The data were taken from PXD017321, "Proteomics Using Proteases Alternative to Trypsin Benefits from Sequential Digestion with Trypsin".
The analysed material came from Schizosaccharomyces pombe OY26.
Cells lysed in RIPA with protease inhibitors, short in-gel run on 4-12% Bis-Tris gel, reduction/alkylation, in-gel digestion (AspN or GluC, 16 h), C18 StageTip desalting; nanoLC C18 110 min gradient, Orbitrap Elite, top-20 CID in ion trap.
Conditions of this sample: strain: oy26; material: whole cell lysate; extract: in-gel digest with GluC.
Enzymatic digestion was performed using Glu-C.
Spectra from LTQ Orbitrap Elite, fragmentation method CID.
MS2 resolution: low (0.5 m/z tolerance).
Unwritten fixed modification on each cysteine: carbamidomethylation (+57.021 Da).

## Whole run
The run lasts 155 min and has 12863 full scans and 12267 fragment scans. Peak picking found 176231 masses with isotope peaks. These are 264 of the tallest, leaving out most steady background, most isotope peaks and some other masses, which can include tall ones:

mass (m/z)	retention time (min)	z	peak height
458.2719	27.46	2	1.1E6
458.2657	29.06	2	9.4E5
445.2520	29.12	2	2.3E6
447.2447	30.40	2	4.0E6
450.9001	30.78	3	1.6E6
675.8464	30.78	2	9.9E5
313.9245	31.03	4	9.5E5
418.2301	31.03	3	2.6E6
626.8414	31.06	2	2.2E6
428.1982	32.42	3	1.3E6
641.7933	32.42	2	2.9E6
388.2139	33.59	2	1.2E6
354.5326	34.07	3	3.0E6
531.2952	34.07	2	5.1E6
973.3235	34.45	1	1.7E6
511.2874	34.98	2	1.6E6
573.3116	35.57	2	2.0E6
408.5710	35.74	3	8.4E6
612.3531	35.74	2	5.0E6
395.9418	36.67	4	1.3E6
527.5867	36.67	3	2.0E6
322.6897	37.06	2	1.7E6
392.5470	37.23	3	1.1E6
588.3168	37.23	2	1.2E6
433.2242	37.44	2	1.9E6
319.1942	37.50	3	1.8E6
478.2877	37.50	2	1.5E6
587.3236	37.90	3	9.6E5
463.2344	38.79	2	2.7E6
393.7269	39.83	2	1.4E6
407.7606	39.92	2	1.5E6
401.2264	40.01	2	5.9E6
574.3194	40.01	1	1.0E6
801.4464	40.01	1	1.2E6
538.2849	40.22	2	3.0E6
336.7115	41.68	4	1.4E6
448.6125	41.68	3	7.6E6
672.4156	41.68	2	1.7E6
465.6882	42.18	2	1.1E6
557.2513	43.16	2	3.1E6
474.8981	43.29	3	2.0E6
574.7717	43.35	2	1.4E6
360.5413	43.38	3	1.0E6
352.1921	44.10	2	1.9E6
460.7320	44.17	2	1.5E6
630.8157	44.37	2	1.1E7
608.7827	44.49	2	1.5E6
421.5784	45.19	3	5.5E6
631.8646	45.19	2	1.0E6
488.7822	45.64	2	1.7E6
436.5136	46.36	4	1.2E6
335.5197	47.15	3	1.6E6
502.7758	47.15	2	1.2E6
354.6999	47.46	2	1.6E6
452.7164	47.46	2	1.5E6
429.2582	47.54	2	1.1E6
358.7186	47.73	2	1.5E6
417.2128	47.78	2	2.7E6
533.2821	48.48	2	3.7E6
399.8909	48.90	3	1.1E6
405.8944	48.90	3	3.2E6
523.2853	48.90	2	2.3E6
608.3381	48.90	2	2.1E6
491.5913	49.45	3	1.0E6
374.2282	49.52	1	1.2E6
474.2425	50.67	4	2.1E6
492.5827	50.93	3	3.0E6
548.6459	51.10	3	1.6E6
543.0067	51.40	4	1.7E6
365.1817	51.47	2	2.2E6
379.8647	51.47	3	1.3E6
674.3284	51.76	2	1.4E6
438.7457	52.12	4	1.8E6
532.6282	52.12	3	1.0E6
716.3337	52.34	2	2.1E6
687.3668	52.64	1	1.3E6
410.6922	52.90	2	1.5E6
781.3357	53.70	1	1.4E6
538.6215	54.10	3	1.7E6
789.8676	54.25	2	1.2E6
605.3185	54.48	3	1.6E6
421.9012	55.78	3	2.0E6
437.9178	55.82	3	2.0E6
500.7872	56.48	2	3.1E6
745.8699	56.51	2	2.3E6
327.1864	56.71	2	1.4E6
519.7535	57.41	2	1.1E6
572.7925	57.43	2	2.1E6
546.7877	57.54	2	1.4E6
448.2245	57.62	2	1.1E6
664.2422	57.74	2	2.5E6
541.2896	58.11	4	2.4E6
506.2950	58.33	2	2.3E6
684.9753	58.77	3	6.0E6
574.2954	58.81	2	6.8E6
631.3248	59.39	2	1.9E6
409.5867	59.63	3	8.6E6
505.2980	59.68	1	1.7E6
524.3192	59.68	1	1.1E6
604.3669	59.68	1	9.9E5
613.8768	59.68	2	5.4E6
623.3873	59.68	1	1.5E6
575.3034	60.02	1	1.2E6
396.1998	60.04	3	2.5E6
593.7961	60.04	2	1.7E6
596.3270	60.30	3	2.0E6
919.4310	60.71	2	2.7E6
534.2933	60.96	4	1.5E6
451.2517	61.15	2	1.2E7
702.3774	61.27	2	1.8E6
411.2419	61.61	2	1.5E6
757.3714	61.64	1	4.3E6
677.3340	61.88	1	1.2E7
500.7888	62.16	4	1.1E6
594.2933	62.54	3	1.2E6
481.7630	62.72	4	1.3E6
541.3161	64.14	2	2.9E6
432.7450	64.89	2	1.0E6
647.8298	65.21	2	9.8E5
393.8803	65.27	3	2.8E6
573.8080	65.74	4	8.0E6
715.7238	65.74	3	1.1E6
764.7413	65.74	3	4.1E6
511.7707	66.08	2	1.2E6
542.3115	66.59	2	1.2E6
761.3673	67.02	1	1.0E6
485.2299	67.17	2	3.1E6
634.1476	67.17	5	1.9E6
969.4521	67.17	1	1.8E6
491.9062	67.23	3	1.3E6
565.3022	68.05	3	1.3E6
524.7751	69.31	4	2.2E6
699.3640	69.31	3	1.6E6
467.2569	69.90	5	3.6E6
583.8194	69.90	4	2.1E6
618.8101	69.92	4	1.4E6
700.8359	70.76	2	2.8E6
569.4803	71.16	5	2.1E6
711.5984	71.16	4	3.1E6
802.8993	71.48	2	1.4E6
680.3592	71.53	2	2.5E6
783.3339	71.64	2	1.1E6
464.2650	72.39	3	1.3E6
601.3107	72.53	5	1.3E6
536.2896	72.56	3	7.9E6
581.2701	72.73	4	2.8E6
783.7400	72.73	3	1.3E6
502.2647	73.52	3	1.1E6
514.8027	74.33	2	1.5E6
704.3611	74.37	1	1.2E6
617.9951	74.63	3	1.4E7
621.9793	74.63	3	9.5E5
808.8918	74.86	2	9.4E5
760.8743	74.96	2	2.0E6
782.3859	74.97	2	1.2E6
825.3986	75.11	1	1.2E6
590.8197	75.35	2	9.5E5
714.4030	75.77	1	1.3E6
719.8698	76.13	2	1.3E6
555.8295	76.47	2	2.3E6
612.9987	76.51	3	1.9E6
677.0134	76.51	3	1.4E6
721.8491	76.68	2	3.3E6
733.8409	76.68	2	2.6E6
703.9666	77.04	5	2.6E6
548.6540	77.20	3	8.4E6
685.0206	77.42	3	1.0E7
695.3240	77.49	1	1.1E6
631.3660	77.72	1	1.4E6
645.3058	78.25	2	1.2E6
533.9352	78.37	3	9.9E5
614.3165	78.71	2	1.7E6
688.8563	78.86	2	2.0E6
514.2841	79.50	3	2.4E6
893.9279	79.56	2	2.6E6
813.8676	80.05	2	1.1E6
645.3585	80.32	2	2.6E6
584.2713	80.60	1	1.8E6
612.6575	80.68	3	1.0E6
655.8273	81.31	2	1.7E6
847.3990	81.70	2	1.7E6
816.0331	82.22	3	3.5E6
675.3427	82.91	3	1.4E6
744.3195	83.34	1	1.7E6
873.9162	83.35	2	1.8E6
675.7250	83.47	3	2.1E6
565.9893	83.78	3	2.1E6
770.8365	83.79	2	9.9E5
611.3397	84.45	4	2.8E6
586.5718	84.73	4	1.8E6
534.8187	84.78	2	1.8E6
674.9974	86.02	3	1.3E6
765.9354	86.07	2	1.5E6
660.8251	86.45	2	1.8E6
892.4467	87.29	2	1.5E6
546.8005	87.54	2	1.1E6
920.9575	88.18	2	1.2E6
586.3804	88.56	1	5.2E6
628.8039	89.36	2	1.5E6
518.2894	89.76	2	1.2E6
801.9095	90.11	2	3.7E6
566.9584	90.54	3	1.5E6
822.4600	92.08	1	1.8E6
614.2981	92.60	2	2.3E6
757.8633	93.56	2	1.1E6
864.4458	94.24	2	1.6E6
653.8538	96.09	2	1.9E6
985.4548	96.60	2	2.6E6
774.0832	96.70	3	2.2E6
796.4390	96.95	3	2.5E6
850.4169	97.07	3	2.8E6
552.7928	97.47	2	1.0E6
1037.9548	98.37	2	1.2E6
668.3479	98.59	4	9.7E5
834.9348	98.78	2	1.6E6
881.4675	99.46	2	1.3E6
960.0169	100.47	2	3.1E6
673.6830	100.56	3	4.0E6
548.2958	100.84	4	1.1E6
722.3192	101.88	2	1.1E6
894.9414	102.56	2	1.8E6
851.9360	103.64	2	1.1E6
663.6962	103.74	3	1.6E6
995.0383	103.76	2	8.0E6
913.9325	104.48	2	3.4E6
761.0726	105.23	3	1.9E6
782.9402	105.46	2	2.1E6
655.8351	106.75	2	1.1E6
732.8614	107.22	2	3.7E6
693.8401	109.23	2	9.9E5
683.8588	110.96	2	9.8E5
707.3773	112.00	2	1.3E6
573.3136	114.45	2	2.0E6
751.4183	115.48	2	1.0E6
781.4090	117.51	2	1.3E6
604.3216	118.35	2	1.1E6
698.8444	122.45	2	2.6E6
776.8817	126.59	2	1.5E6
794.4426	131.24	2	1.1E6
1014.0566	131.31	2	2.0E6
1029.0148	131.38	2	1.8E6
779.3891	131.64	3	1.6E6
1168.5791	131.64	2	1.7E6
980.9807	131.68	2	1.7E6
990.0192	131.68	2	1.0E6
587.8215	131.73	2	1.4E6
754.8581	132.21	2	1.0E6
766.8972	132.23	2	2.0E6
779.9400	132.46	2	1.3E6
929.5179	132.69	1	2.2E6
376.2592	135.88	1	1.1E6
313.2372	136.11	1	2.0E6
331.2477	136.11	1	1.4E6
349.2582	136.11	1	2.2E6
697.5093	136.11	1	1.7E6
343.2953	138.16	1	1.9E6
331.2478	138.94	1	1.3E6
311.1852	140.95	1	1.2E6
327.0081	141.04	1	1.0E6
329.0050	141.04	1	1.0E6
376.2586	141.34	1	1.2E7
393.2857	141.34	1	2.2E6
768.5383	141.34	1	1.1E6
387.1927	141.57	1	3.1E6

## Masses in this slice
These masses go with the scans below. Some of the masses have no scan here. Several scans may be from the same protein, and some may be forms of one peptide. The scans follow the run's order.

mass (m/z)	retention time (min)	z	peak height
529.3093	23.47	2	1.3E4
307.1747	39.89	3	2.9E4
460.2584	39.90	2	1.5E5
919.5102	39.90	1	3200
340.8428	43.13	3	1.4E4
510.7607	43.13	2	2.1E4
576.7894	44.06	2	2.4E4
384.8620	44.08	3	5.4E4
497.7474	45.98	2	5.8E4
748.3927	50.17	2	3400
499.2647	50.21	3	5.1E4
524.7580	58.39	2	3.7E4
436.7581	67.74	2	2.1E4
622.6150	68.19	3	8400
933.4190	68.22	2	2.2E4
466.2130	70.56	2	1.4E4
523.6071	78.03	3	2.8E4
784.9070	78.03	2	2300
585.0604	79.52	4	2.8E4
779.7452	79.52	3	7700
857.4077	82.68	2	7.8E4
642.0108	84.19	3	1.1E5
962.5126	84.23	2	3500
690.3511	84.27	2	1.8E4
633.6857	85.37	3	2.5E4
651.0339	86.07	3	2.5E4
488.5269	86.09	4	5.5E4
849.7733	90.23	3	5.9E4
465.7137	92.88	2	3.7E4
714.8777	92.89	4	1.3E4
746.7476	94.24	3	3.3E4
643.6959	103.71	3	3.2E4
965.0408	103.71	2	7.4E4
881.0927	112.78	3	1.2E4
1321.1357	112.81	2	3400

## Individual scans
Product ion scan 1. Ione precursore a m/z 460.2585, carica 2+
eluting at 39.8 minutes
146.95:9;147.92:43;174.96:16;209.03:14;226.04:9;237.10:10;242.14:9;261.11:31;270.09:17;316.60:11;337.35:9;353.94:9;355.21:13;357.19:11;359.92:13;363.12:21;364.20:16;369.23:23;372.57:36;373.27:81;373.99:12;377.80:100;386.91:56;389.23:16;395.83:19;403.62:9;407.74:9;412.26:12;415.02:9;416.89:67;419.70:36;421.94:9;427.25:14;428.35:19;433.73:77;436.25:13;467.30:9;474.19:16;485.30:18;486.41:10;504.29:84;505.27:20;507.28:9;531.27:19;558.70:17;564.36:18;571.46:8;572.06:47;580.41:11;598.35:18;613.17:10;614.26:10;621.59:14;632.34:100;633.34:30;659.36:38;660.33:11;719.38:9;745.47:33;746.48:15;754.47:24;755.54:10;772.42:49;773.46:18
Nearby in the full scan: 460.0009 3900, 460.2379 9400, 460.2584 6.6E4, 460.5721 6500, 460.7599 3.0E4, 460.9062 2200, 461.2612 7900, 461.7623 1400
Fragment annotation:
147.92  y1
261.11  y2
389.23  y3
504.29  y4
632.34  y5
745.47  y6
373.27  y6++
416.89  y7++
174.96  b2
531.27  b5
659.36  b6
772.42  b7
386.91  b7++
270.09  b3-H2O
754.47  b7-H2O
505.27  y4 M+1
633.34  y5 M+1
660.33  b6 M+1
746.48  y6 M+1
755.54  b7-H2O M+1
773.46  b7 M+1
Proposed peptide: SSLKDKLE (prob. 99%)
From: Carbamoyl phosphate synthase arginine-specific large chain, mitochondrial (arg4, O94313)

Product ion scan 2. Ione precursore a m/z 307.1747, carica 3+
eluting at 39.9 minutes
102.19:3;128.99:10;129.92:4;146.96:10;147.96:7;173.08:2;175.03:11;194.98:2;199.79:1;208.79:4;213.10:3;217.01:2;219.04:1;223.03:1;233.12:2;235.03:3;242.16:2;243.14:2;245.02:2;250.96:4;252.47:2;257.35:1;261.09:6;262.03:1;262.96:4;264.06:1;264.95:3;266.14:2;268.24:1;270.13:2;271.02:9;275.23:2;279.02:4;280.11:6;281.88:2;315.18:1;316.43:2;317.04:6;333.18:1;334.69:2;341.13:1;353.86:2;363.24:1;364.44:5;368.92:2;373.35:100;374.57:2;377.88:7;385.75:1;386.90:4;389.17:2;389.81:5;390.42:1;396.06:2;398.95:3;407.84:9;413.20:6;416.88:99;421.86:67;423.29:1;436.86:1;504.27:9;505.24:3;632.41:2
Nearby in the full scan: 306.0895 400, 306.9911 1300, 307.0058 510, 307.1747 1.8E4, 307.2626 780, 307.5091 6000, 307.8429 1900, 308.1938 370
Same neutral mass as scan 1, in a different charge state and at about the same time. Shared peaks include that scan's b2, b7++, y2, y4, y5, y6++ and y7++.
Fragment annotation:
261.09  y2
504.27  y4
632.41  y5
373.35  y6++
416.88  y7++
175.03  b2
208.79  b4++
386.90  b7++
407.84  y7-H2O++
146.96  a2
505.24  y4 M+1
Proposed peptide: SSLKDKLE (prob. 99%)
From: Carbamoyl phosphate synthase arginine-specific large chain, mitochondrial (arg4, O94313)

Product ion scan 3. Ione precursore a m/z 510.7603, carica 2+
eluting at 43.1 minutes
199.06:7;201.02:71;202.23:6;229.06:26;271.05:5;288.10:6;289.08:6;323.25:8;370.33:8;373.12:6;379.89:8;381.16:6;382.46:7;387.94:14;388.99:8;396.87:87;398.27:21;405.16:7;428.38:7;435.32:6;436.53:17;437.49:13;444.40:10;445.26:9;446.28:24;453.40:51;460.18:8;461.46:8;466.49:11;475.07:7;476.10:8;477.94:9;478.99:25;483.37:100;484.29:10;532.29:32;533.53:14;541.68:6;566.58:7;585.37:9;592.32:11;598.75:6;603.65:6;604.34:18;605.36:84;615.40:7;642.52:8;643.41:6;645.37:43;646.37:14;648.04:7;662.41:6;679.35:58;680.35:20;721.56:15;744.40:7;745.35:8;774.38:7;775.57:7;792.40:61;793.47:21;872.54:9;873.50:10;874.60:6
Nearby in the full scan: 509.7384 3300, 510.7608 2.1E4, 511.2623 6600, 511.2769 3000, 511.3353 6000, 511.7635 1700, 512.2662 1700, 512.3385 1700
Fragment annotation:
592.32  y4
679.35  y5
792.40  y6
396.87  y6++
453.40  y7++
229.06  b2
585.37  b5
745.35  b6
873.50  b7
662.41  y5-NH3
774.38  y6-H2O
201.02  a2
680.35  y5 M+1
793.47  y6 M+1
874.60  b7 M+1
Proposed peptide: DILSRCKE (prob. 99%)
From: Carbamoyl phosphate synthase arginine-specific large chain, mitochondrial (arg4, O94313)

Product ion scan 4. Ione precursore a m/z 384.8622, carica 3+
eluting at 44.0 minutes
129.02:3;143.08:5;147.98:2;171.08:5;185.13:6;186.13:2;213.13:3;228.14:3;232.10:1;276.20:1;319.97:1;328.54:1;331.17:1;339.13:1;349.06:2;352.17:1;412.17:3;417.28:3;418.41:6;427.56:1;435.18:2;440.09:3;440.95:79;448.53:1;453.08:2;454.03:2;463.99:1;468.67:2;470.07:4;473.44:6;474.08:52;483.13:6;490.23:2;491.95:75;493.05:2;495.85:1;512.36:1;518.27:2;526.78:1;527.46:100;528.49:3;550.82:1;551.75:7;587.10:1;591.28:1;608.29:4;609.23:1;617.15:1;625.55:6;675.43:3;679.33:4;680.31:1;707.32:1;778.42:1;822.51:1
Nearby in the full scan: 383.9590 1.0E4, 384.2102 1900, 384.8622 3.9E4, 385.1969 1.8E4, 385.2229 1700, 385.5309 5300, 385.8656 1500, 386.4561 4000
Fragment annotation:
147.98  y1
675.43  y6
491.95  y8++
527.46  y9++
171.08  b2
143.08  a2
Proposed peptide: VACFGKDVKE (prob. 99%)
From: Carbamoyl phosphate synthase arginine-specific large chain, mitochondrial (arg4, O94313)

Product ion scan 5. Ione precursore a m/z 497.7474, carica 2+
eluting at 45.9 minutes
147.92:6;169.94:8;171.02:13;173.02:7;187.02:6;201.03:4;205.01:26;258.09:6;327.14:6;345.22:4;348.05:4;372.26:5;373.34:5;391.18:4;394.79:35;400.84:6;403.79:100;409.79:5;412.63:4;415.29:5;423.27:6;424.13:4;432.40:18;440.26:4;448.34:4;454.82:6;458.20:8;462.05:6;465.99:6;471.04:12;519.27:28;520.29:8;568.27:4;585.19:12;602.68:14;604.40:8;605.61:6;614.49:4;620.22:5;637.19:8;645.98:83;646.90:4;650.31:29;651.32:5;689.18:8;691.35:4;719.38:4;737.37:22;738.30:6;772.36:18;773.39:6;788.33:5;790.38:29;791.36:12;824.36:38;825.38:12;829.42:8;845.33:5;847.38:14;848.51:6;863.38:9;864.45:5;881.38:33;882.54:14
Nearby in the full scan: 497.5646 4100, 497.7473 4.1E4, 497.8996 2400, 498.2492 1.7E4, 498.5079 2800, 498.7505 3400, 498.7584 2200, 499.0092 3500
Fragment annotation:
147.92  y1
205.01  y2
391.18  y4
519.27  y5
650.31  y6
737.37  y7
824.36  y8
412.63  y8++
881.38  y9
171.02  b2
258.09  b3
345.22  b4
604.40  b6
691.35  b7
790.38  b8
847.38  b9
187.02  y2-H2O
719.38  y7-H2O
403.79  y8-H2O++
863.38  y9-H2O
432.40  y9-H2O++
327.14  b4-H2O
458.20  b5-H2O
772.36  b8-H2O
829.42  b9-H2O
520.29  y5 M+1
651.32  y6 M+1
738.30  y7 M+1
791.36  b8 M+1
825.38  y8 M+1
848.51  b9 M+1
882.54  y9 M+1
Proposed peptide: IGSSMKSVGE (prob. 99%)
From: Carbamoyl phosphate synthase arginine-specific large chain, mitochondrial (arg4, O94313)

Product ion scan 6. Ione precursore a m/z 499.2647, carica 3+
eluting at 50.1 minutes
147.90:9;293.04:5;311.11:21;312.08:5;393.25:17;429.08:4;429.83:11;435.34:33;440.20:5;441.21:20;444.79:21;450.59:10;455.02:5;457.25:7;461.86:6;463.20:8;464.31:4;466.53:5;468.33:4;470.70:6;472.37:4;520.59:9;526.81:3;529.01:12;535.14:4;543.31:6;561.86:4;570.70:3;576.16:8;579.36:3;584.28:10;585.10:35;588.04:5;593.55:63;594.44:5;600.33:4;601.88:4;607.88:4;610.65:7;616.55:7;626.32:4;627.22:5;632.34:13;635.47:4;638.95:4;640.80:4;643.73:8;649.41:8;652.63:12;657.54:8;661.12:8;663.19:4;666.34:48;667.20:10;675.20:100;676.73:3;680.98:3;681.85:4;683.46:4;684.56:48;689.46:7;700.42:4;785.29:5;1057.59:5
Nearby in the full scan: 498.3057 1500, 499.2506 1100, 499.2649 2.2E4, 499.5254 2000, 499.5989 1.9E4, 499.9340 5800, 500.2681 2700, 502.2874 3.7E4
Fragment annotation:
147.90  y1
311.11  y2
440.20  y3
640.80  y10++
684.56  y11++
457.25  b4
700.42  b6
529.01  b9++
593.55  b10++
675.20  b11++
293.04  y2-H2O
450.59  b11+++ or y11-H2O+++
520.59  y8++ or b9-NH3++
584.28  y9++ or b10-H2O++
666.34  b11-H2O++ or b11-NH3++
Proposed peptide: KSLKGWKEVEYE (prob. 98%)
From: Carbamoyl phosphate synthase arginine-specific large chain, mitochondrial (arg4, O94313)

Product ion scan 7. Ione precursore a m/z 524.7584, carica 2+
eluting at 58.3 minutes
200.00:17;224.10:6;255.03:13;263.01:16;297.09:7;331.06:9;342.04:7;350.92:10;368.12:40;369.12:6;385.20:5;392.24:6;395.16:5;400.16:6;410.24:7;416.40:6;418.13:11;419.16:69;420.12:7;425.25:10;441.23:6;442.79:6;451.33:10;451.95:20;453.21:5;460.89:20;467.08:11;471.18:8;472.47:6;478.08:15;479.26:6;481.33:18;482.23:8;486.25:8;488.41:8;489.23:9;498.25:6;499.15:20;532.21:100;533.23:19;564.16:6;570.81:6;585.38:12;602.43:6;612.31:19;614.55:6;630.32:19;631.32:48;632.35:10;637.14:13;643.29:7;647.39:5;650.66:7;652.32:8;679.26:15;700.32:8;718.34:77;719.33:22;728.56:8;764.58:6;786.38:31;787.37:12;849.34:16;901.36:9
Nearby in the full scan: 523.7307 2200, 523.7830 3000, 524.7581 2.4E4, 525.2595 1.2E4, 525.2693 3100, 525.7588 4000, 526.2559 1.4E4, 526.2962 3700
Fragment annotation:
263.01  y2
419.16  y3
532.21  y4
631.32  y5
718.34  y6
849.34  y7
425.25  y7++
460.89  y8++
200.00  b3
331.06  b4
418.13  b5
630.32  b7
786.38  b8
901.36  b9
451.33  b9++
700.32  y6-H2O
400.16  b5-H2O
499.15  b6-H2O
612.31  b7-H2O
489.23  a6
420.12  y3 M+1
533.23  y4 M+1
632.35  y5 M+1
719.33  y6 M+1
787.37  b8 M+1
Proposed peptide: GAAMSVIRDE (prob. 99%)
From: Carbamoyl phosphate synthase arginine-specific large chain, mitochondrial (arg4, O94313)

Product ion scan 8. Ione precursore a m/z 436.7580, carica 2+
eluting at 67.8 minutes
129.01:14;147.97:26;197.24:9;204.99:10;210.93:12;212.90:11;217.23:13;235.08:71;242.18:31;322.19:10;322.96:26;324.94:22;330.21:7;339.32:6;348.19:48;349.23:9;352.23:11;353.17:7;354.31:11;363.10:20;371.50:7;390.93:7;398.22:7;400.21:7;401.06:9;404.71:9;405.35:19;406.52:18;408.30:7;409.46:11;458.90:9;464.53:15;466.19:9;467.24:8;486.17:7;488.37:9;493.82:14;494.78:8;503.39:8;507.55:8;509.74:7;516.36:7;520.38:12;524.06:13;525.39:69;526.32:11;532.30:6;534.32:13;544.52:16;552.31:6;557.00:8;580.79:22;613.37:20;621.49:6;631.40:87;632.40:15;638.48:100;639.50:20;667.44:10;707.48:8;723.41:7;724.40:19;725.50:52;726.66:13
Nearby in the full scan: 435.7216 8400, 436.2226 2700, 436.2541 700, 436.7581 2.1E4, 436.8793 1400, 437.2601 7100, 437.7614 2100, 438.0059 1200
Fragment annotation:
147.97  y1
235.08  y2
348.19  y3
534.32  y5
631.40  y6
242.18  b2
339.32  b3
525.39  b5
638.48  b6
725.50  b7
330.21  y3-H2O
516.36  y5-H2O
613.37  y6-H2O
322.19  b3-NH3
408.30  b4-H2O
621.49  b6-NH3
707.48  b7-H2O
398.22  a4
526.32  b5 M+1
632.40  y6 M+1
639.50  b6 M+1
726.66  b7 M+1
Proposed peptide: KLPSVLSE (prob. 99%)
From: Carbamoyl phosphate synthase arginine-specific large chain, mitochondrial (arg4, O94313)

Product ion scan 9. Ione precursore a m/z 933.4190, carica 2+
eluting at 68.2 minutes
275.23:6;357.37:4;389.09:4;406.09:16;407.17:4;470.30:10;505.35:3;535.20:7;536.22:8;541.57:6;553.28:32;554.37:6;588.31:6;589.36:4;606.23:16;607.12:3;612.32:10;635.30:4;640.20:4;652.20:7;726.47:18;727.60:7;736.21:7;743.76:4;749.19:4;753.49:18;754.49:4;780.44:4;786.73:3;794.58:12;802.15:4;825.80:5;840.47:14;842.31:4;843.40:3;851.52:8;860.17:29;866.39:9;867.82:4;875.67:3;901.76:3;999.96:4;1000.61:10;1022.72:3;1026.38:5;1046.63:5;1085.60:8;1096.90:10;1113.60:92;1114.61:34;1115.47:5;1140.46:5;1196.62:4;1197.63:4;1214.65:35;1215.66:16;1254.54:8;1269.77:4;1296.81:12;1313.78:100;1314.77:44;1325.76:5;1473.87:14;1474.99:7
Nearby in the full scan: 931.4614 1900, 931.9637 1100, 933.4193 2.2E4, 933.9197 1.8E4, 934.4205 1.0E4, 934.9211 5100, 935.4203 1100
Fragment annotation:
553.28  y4
652.20  y5
753.49  y6
866.39  y7
1026.38  y8
1140.46  y9
1254.54  y10
470.30  b4
612.32  b6
726.47  b7
840.47  b8
1000.61  b9
1113.60  b10
1214.65  b11
1313.78  b12
1473.87  b13
794.58  b14++
860.17  b15++
535.20  y4-H2O
536.22  y4-NH3
635.30  y5-NH3
1196.62  b11-H2O
1296.81  b12-NH3
1085.60  a10
554.37  y4 M+1
727.60  b7 M+1
754.49  y6 M+1
1114.61  b10 M+1
1215.66  b11 M+1
1314.77  b12 M+1
1474.99  b13 M+1
Proposed peptide: VVRDAANNCITVCNME (prob. 99%)
From: Carbamoyl phosphate synthase arginine-specific large chain, mitochondrial (arg4, O94313)

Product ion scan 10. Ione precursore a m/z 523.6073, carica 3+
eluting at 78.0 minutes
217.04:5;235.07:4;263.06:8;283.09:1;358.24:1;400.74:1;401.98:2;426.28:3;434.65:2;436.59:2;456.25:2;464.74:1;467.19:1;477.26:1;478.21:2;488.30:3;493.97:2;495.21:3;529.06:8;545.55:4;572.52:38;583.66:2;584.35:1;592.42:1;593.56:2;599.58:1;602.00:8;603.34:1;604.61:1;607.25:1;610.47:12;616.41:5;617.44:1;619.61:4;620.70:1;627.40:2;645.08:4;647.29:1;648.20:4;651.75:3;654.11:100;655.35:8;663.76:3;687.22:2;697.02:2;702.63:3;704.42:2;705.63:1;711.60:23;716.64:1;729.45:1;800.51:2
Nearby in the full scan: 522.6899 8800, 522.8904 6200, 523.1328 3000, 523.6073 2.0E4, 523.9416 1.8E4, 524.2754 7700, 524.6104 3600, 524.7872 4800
Fragment annotation:
488.30  y4
616.41  y5
529.06  y10++
572.52  y11++
654.11  y12++
263.06  b2
426.28  b3
495.21  b4-H2O
235.07  a2
711.60  y13++ or b13++
617.44  y5 M+1
Proposed peptide: FDYSGAQAIKALRE (prob. 99%)
From: Carbamoyl phosphate synthase arginine-specific large chain, mitochondrial (arg4, O94313)

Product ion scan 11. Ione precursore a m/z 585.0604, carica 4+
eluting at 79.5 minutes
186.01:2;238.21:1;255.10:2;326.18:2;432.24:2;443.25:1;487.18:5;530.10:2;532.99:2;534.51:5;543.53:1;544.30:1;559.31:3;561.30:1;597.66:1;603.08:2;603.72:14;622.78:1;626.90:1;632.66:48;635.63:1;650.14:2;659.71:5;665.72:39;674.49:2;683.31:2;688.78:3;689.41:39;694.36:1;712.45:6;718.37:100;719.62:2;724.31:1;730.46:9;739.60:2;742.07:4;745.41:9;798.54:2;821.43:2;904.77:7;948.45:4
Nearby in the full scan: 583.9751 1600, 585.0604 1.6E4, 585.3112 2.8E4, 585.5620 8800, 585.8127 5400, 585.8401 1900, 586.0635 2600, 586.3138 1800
Fragment annotation:
821.43  y7
487.18  y13+++
532.99  y14+++
904.77  y16++
603.72  y16+++
665.72  y18+++
689.41  y19+++
718.37  y20+++
186.01  b2
255.10  b3-H2O
Proposed peptide: NASAVSPDHPVVITKFIEGARE (prob. 99%)
From: Carbamoyl phosphate synthase arginine-specific large chain, mitochondrial (arg4, O94313)

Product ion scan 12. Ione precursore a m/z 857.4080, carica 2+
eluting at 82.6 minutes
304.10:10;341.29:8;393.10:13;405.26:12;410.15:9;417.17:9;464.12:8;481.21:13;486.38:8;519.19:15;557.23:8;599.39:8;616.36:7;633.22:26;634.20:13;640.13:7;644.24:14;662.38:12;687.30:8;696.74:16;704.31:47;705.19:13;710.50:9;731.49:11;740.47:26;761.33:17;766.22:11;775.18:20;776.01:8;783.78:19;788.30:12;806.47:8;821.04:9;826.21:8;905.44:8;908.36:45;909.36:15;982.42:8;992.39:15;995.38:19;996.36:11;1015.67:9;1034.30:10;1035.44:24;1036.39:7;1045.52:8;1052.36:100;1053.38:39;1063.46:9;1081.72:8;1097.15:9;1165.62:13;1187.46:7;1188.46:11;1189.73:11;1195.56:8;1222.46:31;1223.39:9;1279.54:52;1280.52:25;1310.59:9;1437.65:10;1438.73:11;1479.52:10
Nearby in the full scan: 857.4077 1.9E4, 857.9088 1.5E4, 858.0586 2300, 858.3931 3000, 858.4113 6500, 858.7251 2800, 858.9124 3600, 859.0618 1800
Fragment annotation:
405.26  y3
519.19  y4
633.22  y5
704.31  y6
908.36  y8
995.38  y9
1052.36  y10
1165.62  y11
1222.46  y12
1279.54  y13
640.13  y13++
696.74  y14++
1479.52  y15
740.47  y15++
662.38  b7
806.47  b9
1195.56  b13
1437.65  b15
687.30  y6-NH3
1035.44  y10-NH3
731.49  y15-H2O++
304.10  b3-H2O
417.17  b4-H2O
644.24  b7-H2O
788.30  b9-H2O
992.39  b11-H2O
1063.46  b12-H2O
464.12  a5
982.42  a11
634.20  y5 M+1
705.19  y6 M+1
909.36  y8 M+1
996.36  y9 M+1
1036.39  y10-NH3 M+1
1053.38  y10 M+1
1223.39  y12 M+1
1280.52  y13 M+1
1438.73  b15 M+1
Proposed peptide: AYSLGGLGSGFANNKEE (prob. 99%)
From: Carbamoyl phosphate synthase arginine-specific large chain, mitochondrial (arg4, O94313)

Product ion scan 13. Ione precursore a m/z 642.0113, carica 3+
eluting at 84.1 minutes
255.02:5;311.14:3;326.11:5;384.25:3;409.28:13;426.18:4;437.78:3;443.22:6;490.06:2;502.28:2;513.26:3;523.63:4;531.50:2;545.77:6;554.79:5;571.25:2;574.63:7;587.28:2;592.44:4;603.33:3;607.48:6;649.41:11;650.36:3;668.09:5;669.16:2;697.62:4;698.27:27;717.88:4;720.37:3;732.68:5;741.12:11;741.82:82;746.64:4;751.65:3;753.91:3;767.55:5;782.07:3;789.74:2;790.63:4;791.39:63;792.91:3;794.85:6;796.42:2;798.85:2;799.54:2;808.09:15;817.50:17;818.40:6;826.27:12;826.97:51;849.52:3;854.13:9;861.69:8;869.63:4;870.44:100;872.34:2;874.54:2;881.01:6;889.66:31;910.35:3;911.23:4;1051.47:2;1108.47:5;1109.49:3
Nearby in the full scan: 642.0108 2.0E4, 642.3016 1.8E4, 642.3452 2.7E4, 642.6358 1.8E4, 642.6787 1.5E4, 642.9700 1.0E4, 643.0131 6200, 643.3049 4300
Fragment annotation:
849.52  y7
649.41  y11++
698.27  y12++
741.82  y13++
791.39  y14++
826.27  y15++
870.44  y16++
443.22  b5
817.50  y15-H2O++
326.11  b4-H2O
426.18  b5-NH3
513.26  b6-NH3
Proposed peptide: NASAVSPDHPVVITKFIE (prob. 90%)
From: Carbamoyl phosphate synthase arginine-specific large chain, mitochondrial (arg4, O94313)

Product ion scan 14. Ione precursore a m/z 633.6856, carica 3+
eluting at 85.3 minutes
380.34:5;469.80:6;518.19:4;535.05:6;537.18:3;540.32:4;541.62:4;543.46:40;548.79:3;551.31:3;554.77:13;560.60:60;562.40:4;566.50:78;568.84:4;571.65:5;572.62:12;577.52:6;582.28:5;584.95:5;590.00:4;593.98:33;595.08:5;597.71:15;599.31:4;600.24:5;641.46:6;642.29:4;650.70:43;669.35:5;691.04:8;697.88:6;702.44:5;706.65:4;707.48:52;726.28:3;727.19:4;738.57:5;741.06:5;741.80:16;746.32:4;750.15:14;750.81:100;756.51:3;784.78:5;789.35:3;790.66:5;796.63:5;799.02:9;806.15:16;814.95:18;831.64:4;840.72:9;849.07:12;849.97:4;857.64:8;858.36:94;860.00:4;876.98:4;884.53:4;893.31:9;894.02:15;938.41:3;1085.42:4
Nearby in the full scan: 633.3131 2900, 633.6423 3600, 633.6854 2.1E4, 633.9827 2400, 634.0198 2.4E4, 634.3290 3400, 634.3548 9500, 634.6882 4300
Fragment annotation:
518.19  y4
543.46  y9++
593.98  y10++
650.70  y11++
750.81  y13++
858.36  y15++
572.62  y15+++
600.24  b6
849.07  y15-H2O++
582.28  b6-H2O
893.31  y16++ or b9-H2O
Proposed peptide: LASQSILTPNDLKKLEE (prob. 99%)
From: Protein sda1 (sda1, Q10342)

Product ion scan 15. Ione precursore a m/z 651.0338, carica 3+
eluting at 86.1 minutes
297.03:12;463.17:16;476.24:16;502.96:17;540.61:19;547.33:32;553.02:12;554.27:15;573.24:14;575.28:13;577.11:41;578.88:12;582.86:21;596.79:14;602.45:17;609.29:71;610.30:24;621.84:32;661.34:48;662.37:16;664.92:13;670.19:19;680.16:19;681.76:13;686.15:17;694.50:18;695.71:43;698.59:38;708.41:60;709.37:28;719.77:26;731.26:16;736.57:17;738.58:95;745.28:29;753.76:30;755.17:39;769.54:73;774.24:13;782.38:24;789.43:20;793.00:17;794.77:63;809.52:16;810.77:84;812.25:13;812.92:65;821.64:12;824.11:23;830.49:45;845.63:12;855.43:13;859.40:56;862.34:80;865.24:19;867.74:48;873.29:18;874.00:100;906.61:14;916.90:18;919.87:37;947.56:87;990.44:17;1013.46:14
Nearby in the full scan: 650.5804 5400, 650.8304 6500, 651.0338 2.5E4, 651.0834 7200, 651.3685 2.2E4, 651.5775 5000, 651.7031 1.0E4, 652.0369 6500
Fragment annotation:
867.74  y8
670.19  y13++
719.77  y14++
755.17  y15++
812.92  y16++
862.34  y17++
575.28  y17+++
919.87  y18++
774.24  b15++
809.52  b16++
859.40  b17++
Proposed peptide: LDVDAVASKGKLLVHAVSE (prob. 99%)
From: Carbamoyl phosphate synthase arginine-specific large chain, mitochondrial (arg4, O94313)

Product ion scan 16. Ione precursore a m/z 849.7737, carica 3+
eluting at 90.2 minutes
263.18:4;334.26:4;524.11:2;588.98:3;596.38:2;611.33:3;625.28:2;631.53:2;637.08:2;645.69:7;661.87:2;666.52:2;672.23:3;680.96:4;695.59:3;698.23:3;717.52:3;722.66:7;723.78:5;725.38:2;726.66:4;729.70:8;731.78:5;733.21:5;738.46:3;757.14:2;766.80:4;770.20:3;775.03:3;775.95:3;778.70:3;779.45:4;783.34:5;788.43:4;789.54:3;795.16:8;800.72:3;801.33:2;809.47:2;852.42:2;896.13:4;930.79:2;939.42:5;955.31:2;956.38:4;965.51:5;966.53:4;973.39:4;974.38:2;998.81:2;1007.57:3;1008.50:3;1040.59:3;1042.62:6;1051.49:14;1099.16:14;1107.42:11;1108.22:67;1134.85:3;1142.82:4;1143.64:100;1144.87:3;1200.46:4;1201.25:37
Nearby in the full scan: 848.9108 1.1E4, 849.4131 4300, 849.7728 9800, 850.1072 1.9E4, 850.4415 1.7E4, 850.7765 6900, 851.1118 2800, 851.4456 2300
Fragment annotation:
263.18  y2
334.26  y3
973.39  y9
625.28  b6
738.46  b7
965.51  b9
680.96  b13++
1007.57  b19++
1051.49  b20++
1107.42  b21++
795.16  b23-H2O+++ or b23-NH3+++
974.38  y9 M+1
Proposed peptide: SSVHTILINPNIATIQSSHSLADE (prob. 99%)
From: Carbamoyl phosphate synthase arginine-specific large chain, mitochondrial (arg4, O94313)

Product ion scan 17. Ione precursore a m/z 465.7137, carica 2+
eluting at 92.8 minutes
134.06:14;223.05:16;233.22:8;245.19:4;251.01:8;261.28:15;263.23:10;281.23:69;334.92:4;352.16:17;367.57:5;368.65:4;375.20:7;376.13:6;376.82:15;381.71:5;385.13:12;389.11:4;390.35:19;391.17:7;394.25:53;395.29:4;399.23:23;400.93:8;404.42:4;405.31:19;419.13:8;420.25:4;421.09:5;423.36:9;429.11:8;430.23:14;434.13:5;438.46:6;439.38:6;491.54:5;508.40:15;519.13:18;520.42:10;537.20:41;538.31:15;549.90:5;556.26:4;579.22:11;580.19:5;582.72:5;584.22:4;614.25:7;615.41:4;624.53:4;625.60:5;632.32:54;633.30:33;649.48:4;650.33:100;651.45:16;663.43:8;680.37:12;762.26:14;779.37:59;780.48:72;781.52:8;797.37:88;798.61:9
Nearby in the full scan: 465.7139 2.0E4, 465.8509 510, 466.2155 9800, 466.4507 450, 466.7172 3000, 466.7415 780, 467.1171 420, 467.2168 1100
Fragment annotation: no assignments
Proposed peptide: no confident match

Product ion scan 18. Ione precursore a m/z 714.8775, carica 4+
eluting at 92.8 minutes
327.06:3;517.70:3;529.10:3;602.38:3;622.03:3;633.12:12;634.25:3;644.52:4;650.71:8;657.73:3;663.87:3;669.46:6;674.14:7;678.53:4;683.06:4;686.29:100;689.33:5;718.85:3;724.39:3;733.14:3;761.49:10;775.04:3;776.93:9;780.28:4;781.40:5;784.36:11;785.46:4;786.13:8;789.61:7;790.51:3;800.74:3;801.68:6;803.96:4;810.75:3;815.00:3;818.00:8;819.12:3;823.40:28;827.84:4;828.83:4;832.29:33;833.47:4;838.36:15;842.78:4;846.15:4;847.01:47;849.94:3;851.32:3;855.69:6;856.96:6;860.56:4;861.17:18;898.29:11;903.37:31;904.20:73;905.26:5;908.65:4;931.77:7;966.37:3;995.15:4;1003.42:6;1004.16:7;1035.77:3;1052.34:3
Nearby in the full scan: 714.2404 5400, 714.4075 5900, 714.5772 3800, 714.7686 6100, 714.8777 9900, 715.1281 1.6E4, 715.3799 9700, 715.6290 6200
Fragment annotation:
633.12  y5
851.32  y7
1052.34  y10
761.49  y22+++
818.00  b15++
903.37  b17++
861.17  b25+++
904.20  b26+++
686.29  y6-H2O
634.25  y5 M+1
Proposed peptide: KVSYPVIIRSAYSLGGLGSGFANNKEE (prob. 99%)
From: Carbamoyl phosphate synthase arginine-specific large chain, mitochondrial (arg4, O94313)

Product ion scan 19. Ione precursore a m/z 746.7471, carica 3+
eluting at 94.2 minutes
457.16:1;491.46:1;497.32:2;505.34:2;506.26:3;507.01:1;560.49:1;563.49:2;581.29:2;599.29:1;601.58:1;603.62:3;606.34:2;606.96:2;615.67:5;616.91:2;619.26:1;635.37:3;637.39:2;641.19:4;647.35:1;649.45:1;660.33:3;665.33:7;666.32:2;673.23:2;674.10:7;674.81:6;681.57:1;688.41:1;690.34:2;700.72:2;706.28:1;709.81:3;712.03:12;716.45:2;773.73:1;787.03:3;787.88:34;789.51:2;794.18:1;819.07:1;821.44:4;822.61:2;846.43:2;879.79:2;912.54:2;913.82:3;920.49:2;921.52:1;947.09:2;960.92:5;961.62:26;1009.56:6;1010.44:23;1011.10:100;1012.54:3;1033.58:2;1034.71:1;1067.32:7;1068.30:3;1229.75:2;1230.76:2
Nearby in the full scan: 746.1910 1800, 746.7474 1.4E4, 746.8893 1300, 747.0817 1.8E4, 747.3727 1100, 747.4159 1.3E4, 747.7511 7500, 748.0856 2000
Fragment annotation:
665.33  y6
821.44  y7
615.67  y11++
789.51  b8
1009.56  b10
603.62  b12++
787.88  b15++
879.79  b17++
1010.44  b19++
1067.32  b20++
712.03  b20+++
666.32  y6 M+1
822.61  y7 M+1
Proposed peptide: ASKFANAVGYPVLVRPSYVLS (prob. 99%)
From: Carbamoyl phosphate synthase arginine-specific large chain, mitochondrial (arg4, O94313)

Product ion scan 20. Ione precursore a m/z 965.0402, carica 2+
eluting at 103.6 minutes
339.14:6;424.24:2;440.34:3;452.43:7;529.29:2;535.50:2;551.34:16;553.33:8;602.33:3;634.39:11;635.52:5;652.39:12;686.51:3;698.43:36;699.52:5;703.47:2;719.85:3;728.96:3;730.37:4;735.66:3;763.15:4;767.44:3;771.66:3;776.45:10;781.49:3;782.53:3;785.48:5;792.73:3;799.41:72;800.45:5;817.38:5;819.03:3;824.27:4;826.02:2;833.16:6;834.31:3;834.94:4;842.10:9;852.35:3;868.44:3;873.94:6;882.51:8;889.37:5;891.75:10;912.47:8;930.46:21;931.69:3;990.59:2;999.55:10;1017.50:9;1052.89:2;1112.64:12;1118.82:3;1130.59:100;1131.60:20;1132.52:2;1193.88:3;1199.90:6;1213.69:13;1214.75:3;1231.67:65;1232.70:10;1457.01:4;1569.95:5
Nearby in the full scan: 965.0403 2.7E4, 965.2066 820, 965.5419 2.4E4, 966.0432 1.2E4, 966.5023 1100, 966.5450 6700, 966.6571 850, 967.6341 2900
Fragment annotation:
698.43  y6
799.41  y7
999.55  y9
1112.64  y10
602.33  b6
730.37  b7
817.38  b8
930.46  b9
1017.50  b10
1130.59  b11
1231.67  b12
1569.95  b15
842.10  b16++
891.75  b17++
781.49  y7-H2O
1213.69  b12-H2O
776.45  b15-H2O++
882.51  b17-H2O++
912.47  y8 or b9-H2O
699.52  y6 M+1
1131.60  b11 M+1
1232.70  b12 M+1
Proposed peptide: LQSMAAKSLSLTPQILVE (prob. 99%)
From: Carbamoyl phosphate synthase arginine-specific large chain, mitochondrial (arg4, O94313)

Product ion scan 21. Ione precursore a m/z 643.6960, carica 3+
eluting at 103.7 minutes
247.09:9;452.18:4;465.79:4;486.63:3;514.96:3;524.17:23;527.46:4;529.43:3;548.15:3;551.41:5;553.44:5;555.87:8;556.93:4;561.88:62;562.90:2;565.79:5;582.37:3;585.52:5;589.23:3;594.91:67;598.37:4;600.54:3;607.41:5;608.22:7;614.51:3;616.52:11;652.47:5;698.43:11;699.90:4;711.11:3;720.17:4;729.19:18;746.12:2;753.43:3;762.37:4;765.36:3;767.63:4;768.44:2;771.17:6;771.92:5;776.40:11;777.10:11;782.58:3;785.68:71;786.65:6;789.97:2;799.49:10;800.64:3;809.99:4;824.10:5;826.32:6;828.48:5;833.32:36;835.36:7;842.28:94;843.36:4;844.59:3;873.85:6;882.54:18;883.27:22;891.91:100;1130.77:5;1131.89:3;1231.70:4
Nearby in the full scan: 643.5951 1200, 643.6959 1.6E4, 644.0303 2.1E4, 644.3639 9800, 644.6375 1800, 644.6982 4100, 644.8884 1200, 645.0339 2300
Same neutral mass as scan 20, at another charge and at about the same time. Shared peaks include that scan's b11, b12, b16++, b17++, y6 and y7.
Fragment annotation:
247.09  y2
698.43  y6
799.49  y7
699.90  y13++
465.79  b9++
1130.77  b11
565.79  b11++
1231.70  b12
616.52  b12++
729.19  b14++
785.68  b15++
842.28  b16++
891.91  b17++
776.40  b15-H2O++
833.32  b16-H2O++
882.54  b17-H2O++
800.64  y7 M+1
1131.89  b11 M+1
Proposed peptide: LQSMAAKSLSLTPQILVE (prob. 99%)
From: Carbamoyl phosphate synthase arginine-specific large chain, mitochondrial (arg4, O94313)

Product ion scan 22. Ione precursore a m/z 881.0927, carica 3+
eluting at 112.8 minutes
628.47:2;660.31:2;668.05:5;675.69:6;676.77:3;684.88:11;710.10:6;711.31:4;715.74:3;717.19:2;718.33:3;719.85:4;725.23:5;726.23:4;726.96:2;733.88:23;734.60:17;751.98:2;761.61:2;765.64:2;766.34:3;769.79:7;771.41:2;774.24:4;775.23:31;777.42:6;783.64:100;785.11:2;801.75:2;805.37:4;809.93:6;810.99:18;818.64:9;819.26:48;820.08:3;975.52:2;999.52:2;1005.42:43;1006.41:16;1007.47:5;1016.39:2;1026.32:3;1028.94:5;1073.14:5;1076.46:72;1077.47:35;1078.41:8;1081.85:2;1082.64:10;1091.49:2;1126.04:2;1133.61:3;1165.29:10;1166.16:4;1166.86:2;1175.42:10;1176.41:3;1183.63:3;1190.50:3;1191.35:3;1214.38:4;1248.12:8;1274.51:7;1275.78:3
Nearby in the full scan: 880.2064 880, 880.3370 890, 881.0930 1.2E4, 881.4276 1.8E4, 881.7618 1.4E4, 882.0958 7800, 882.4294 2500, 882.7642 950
Fragment annotation:
1005.42  y9
1076.46  y10
1175.42  y11
1274.51  y12
733.88  b14++
783.64  b15++
819.26  b16++
1006.41  y9 M+1
1077.47  y10 M+1
1176.41  y11 M+1
Proposed peptide: NFDPLGIHTGDSIVVAPSQTLSDEE (prob. 90%)
From: Carbamoyl phosphate synthase arginine-specific large chain, mitochondrial (arg4, O94313)

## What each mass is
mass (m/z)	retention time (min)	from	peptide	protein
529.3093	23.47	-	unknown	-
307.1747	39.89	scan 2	SSLKDKLE	arg4
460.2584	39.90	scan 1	SSLKDKLE	arg4
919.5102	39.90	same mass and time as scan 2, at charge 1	SSLKDKLE	arg4
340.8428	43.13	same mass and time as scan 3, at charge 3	DILSRCKE	arg4
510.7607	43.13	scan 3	DILSRCKE	arg4
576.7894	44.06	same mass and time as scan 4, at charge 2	VACFGKDVKE	arg4
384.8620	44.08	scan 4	VACFGKDVKE	arg4
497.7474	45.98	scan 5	IGSSMKSVGE	arg4
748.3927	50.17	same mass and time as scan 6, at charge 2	KSLKGWKEVEYE	arg4
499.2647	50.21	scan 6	KSLKGWKEVEYE	arg4
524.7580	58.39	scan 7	GAAMSVIRDE	arg4
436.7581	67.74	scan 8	KLPSVLSE	arg4
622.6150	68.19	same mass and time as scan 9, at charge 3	VVRDAANNCITVCNME	arg4
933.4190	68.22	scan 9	VVRDAANNCITVCNME	arg4
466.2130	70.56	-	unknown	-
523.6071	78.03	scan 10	FDYSGAQAIKALRE	arg4
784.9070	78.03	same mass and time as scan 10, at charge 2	FDYSGAQAIKALRE	arg4
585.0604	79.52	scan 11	NASAVSPDHPVVITKFIEGARE	arg4
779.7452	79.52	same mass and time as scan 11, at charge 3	NASAVSPDHPVVITKFIEGARE	arg4
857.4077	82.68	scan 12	AYSLGGLGSGFANNKEE	arg4
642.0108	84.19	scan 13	NASAVSPDHPVVITKFIE	arg4
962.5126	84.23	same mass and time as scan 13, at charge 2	NASAVSPDHPVVITKFIE	arg4
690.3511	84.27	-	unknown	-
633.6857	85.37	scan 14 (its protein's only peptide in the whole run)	LASQSILTPNDLKKLEE	sda1 (rests on one peptide)
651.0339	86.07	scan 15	LDVDAVASKGKLLVHAVSE	arg4
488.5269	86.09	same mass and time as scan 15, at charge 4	LDVDAVASKGKLLVHAVSE	arg4
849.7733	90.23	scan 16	SSVHTILINPNIATIQSSHSLADE	arg4
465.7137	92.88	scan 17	unknown	-
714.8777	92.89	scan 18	KVSYPVIIRSAYSLGGLGSGFANNKEE	arg4
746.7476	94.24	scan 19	ASKFANAVGYPVLVRPSYVLS	arg4
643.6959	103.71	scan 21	LQSMAAKSLSLTPQILVE	arg4
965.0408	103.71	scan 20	LQSMAAKSLSLTPQILVE	arg4
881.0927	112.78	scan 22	NFDPLGIHTGDSIVVAPSQTLSDEE	arg4
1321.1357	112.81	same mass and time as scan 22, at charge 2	NFDPLGIHTGDSIVVAPSQTLSDEE	arg4

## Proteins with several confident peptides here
- Scans 1, 2, 3, 4, 5, 6, 7, 8, 9, 10, 11, 12, 13, 15, 16, 18, 19, 20, 21 and 22: 18 peptides of Carbamoyl phosphate synthase arginine-specific large chain, mitochondrial (arg4, O94313). These scans cover residues 105-142, 240-337, 449-458, 770-849, 873-880, 993-1002 and 1133-1140 of its 1160 residues.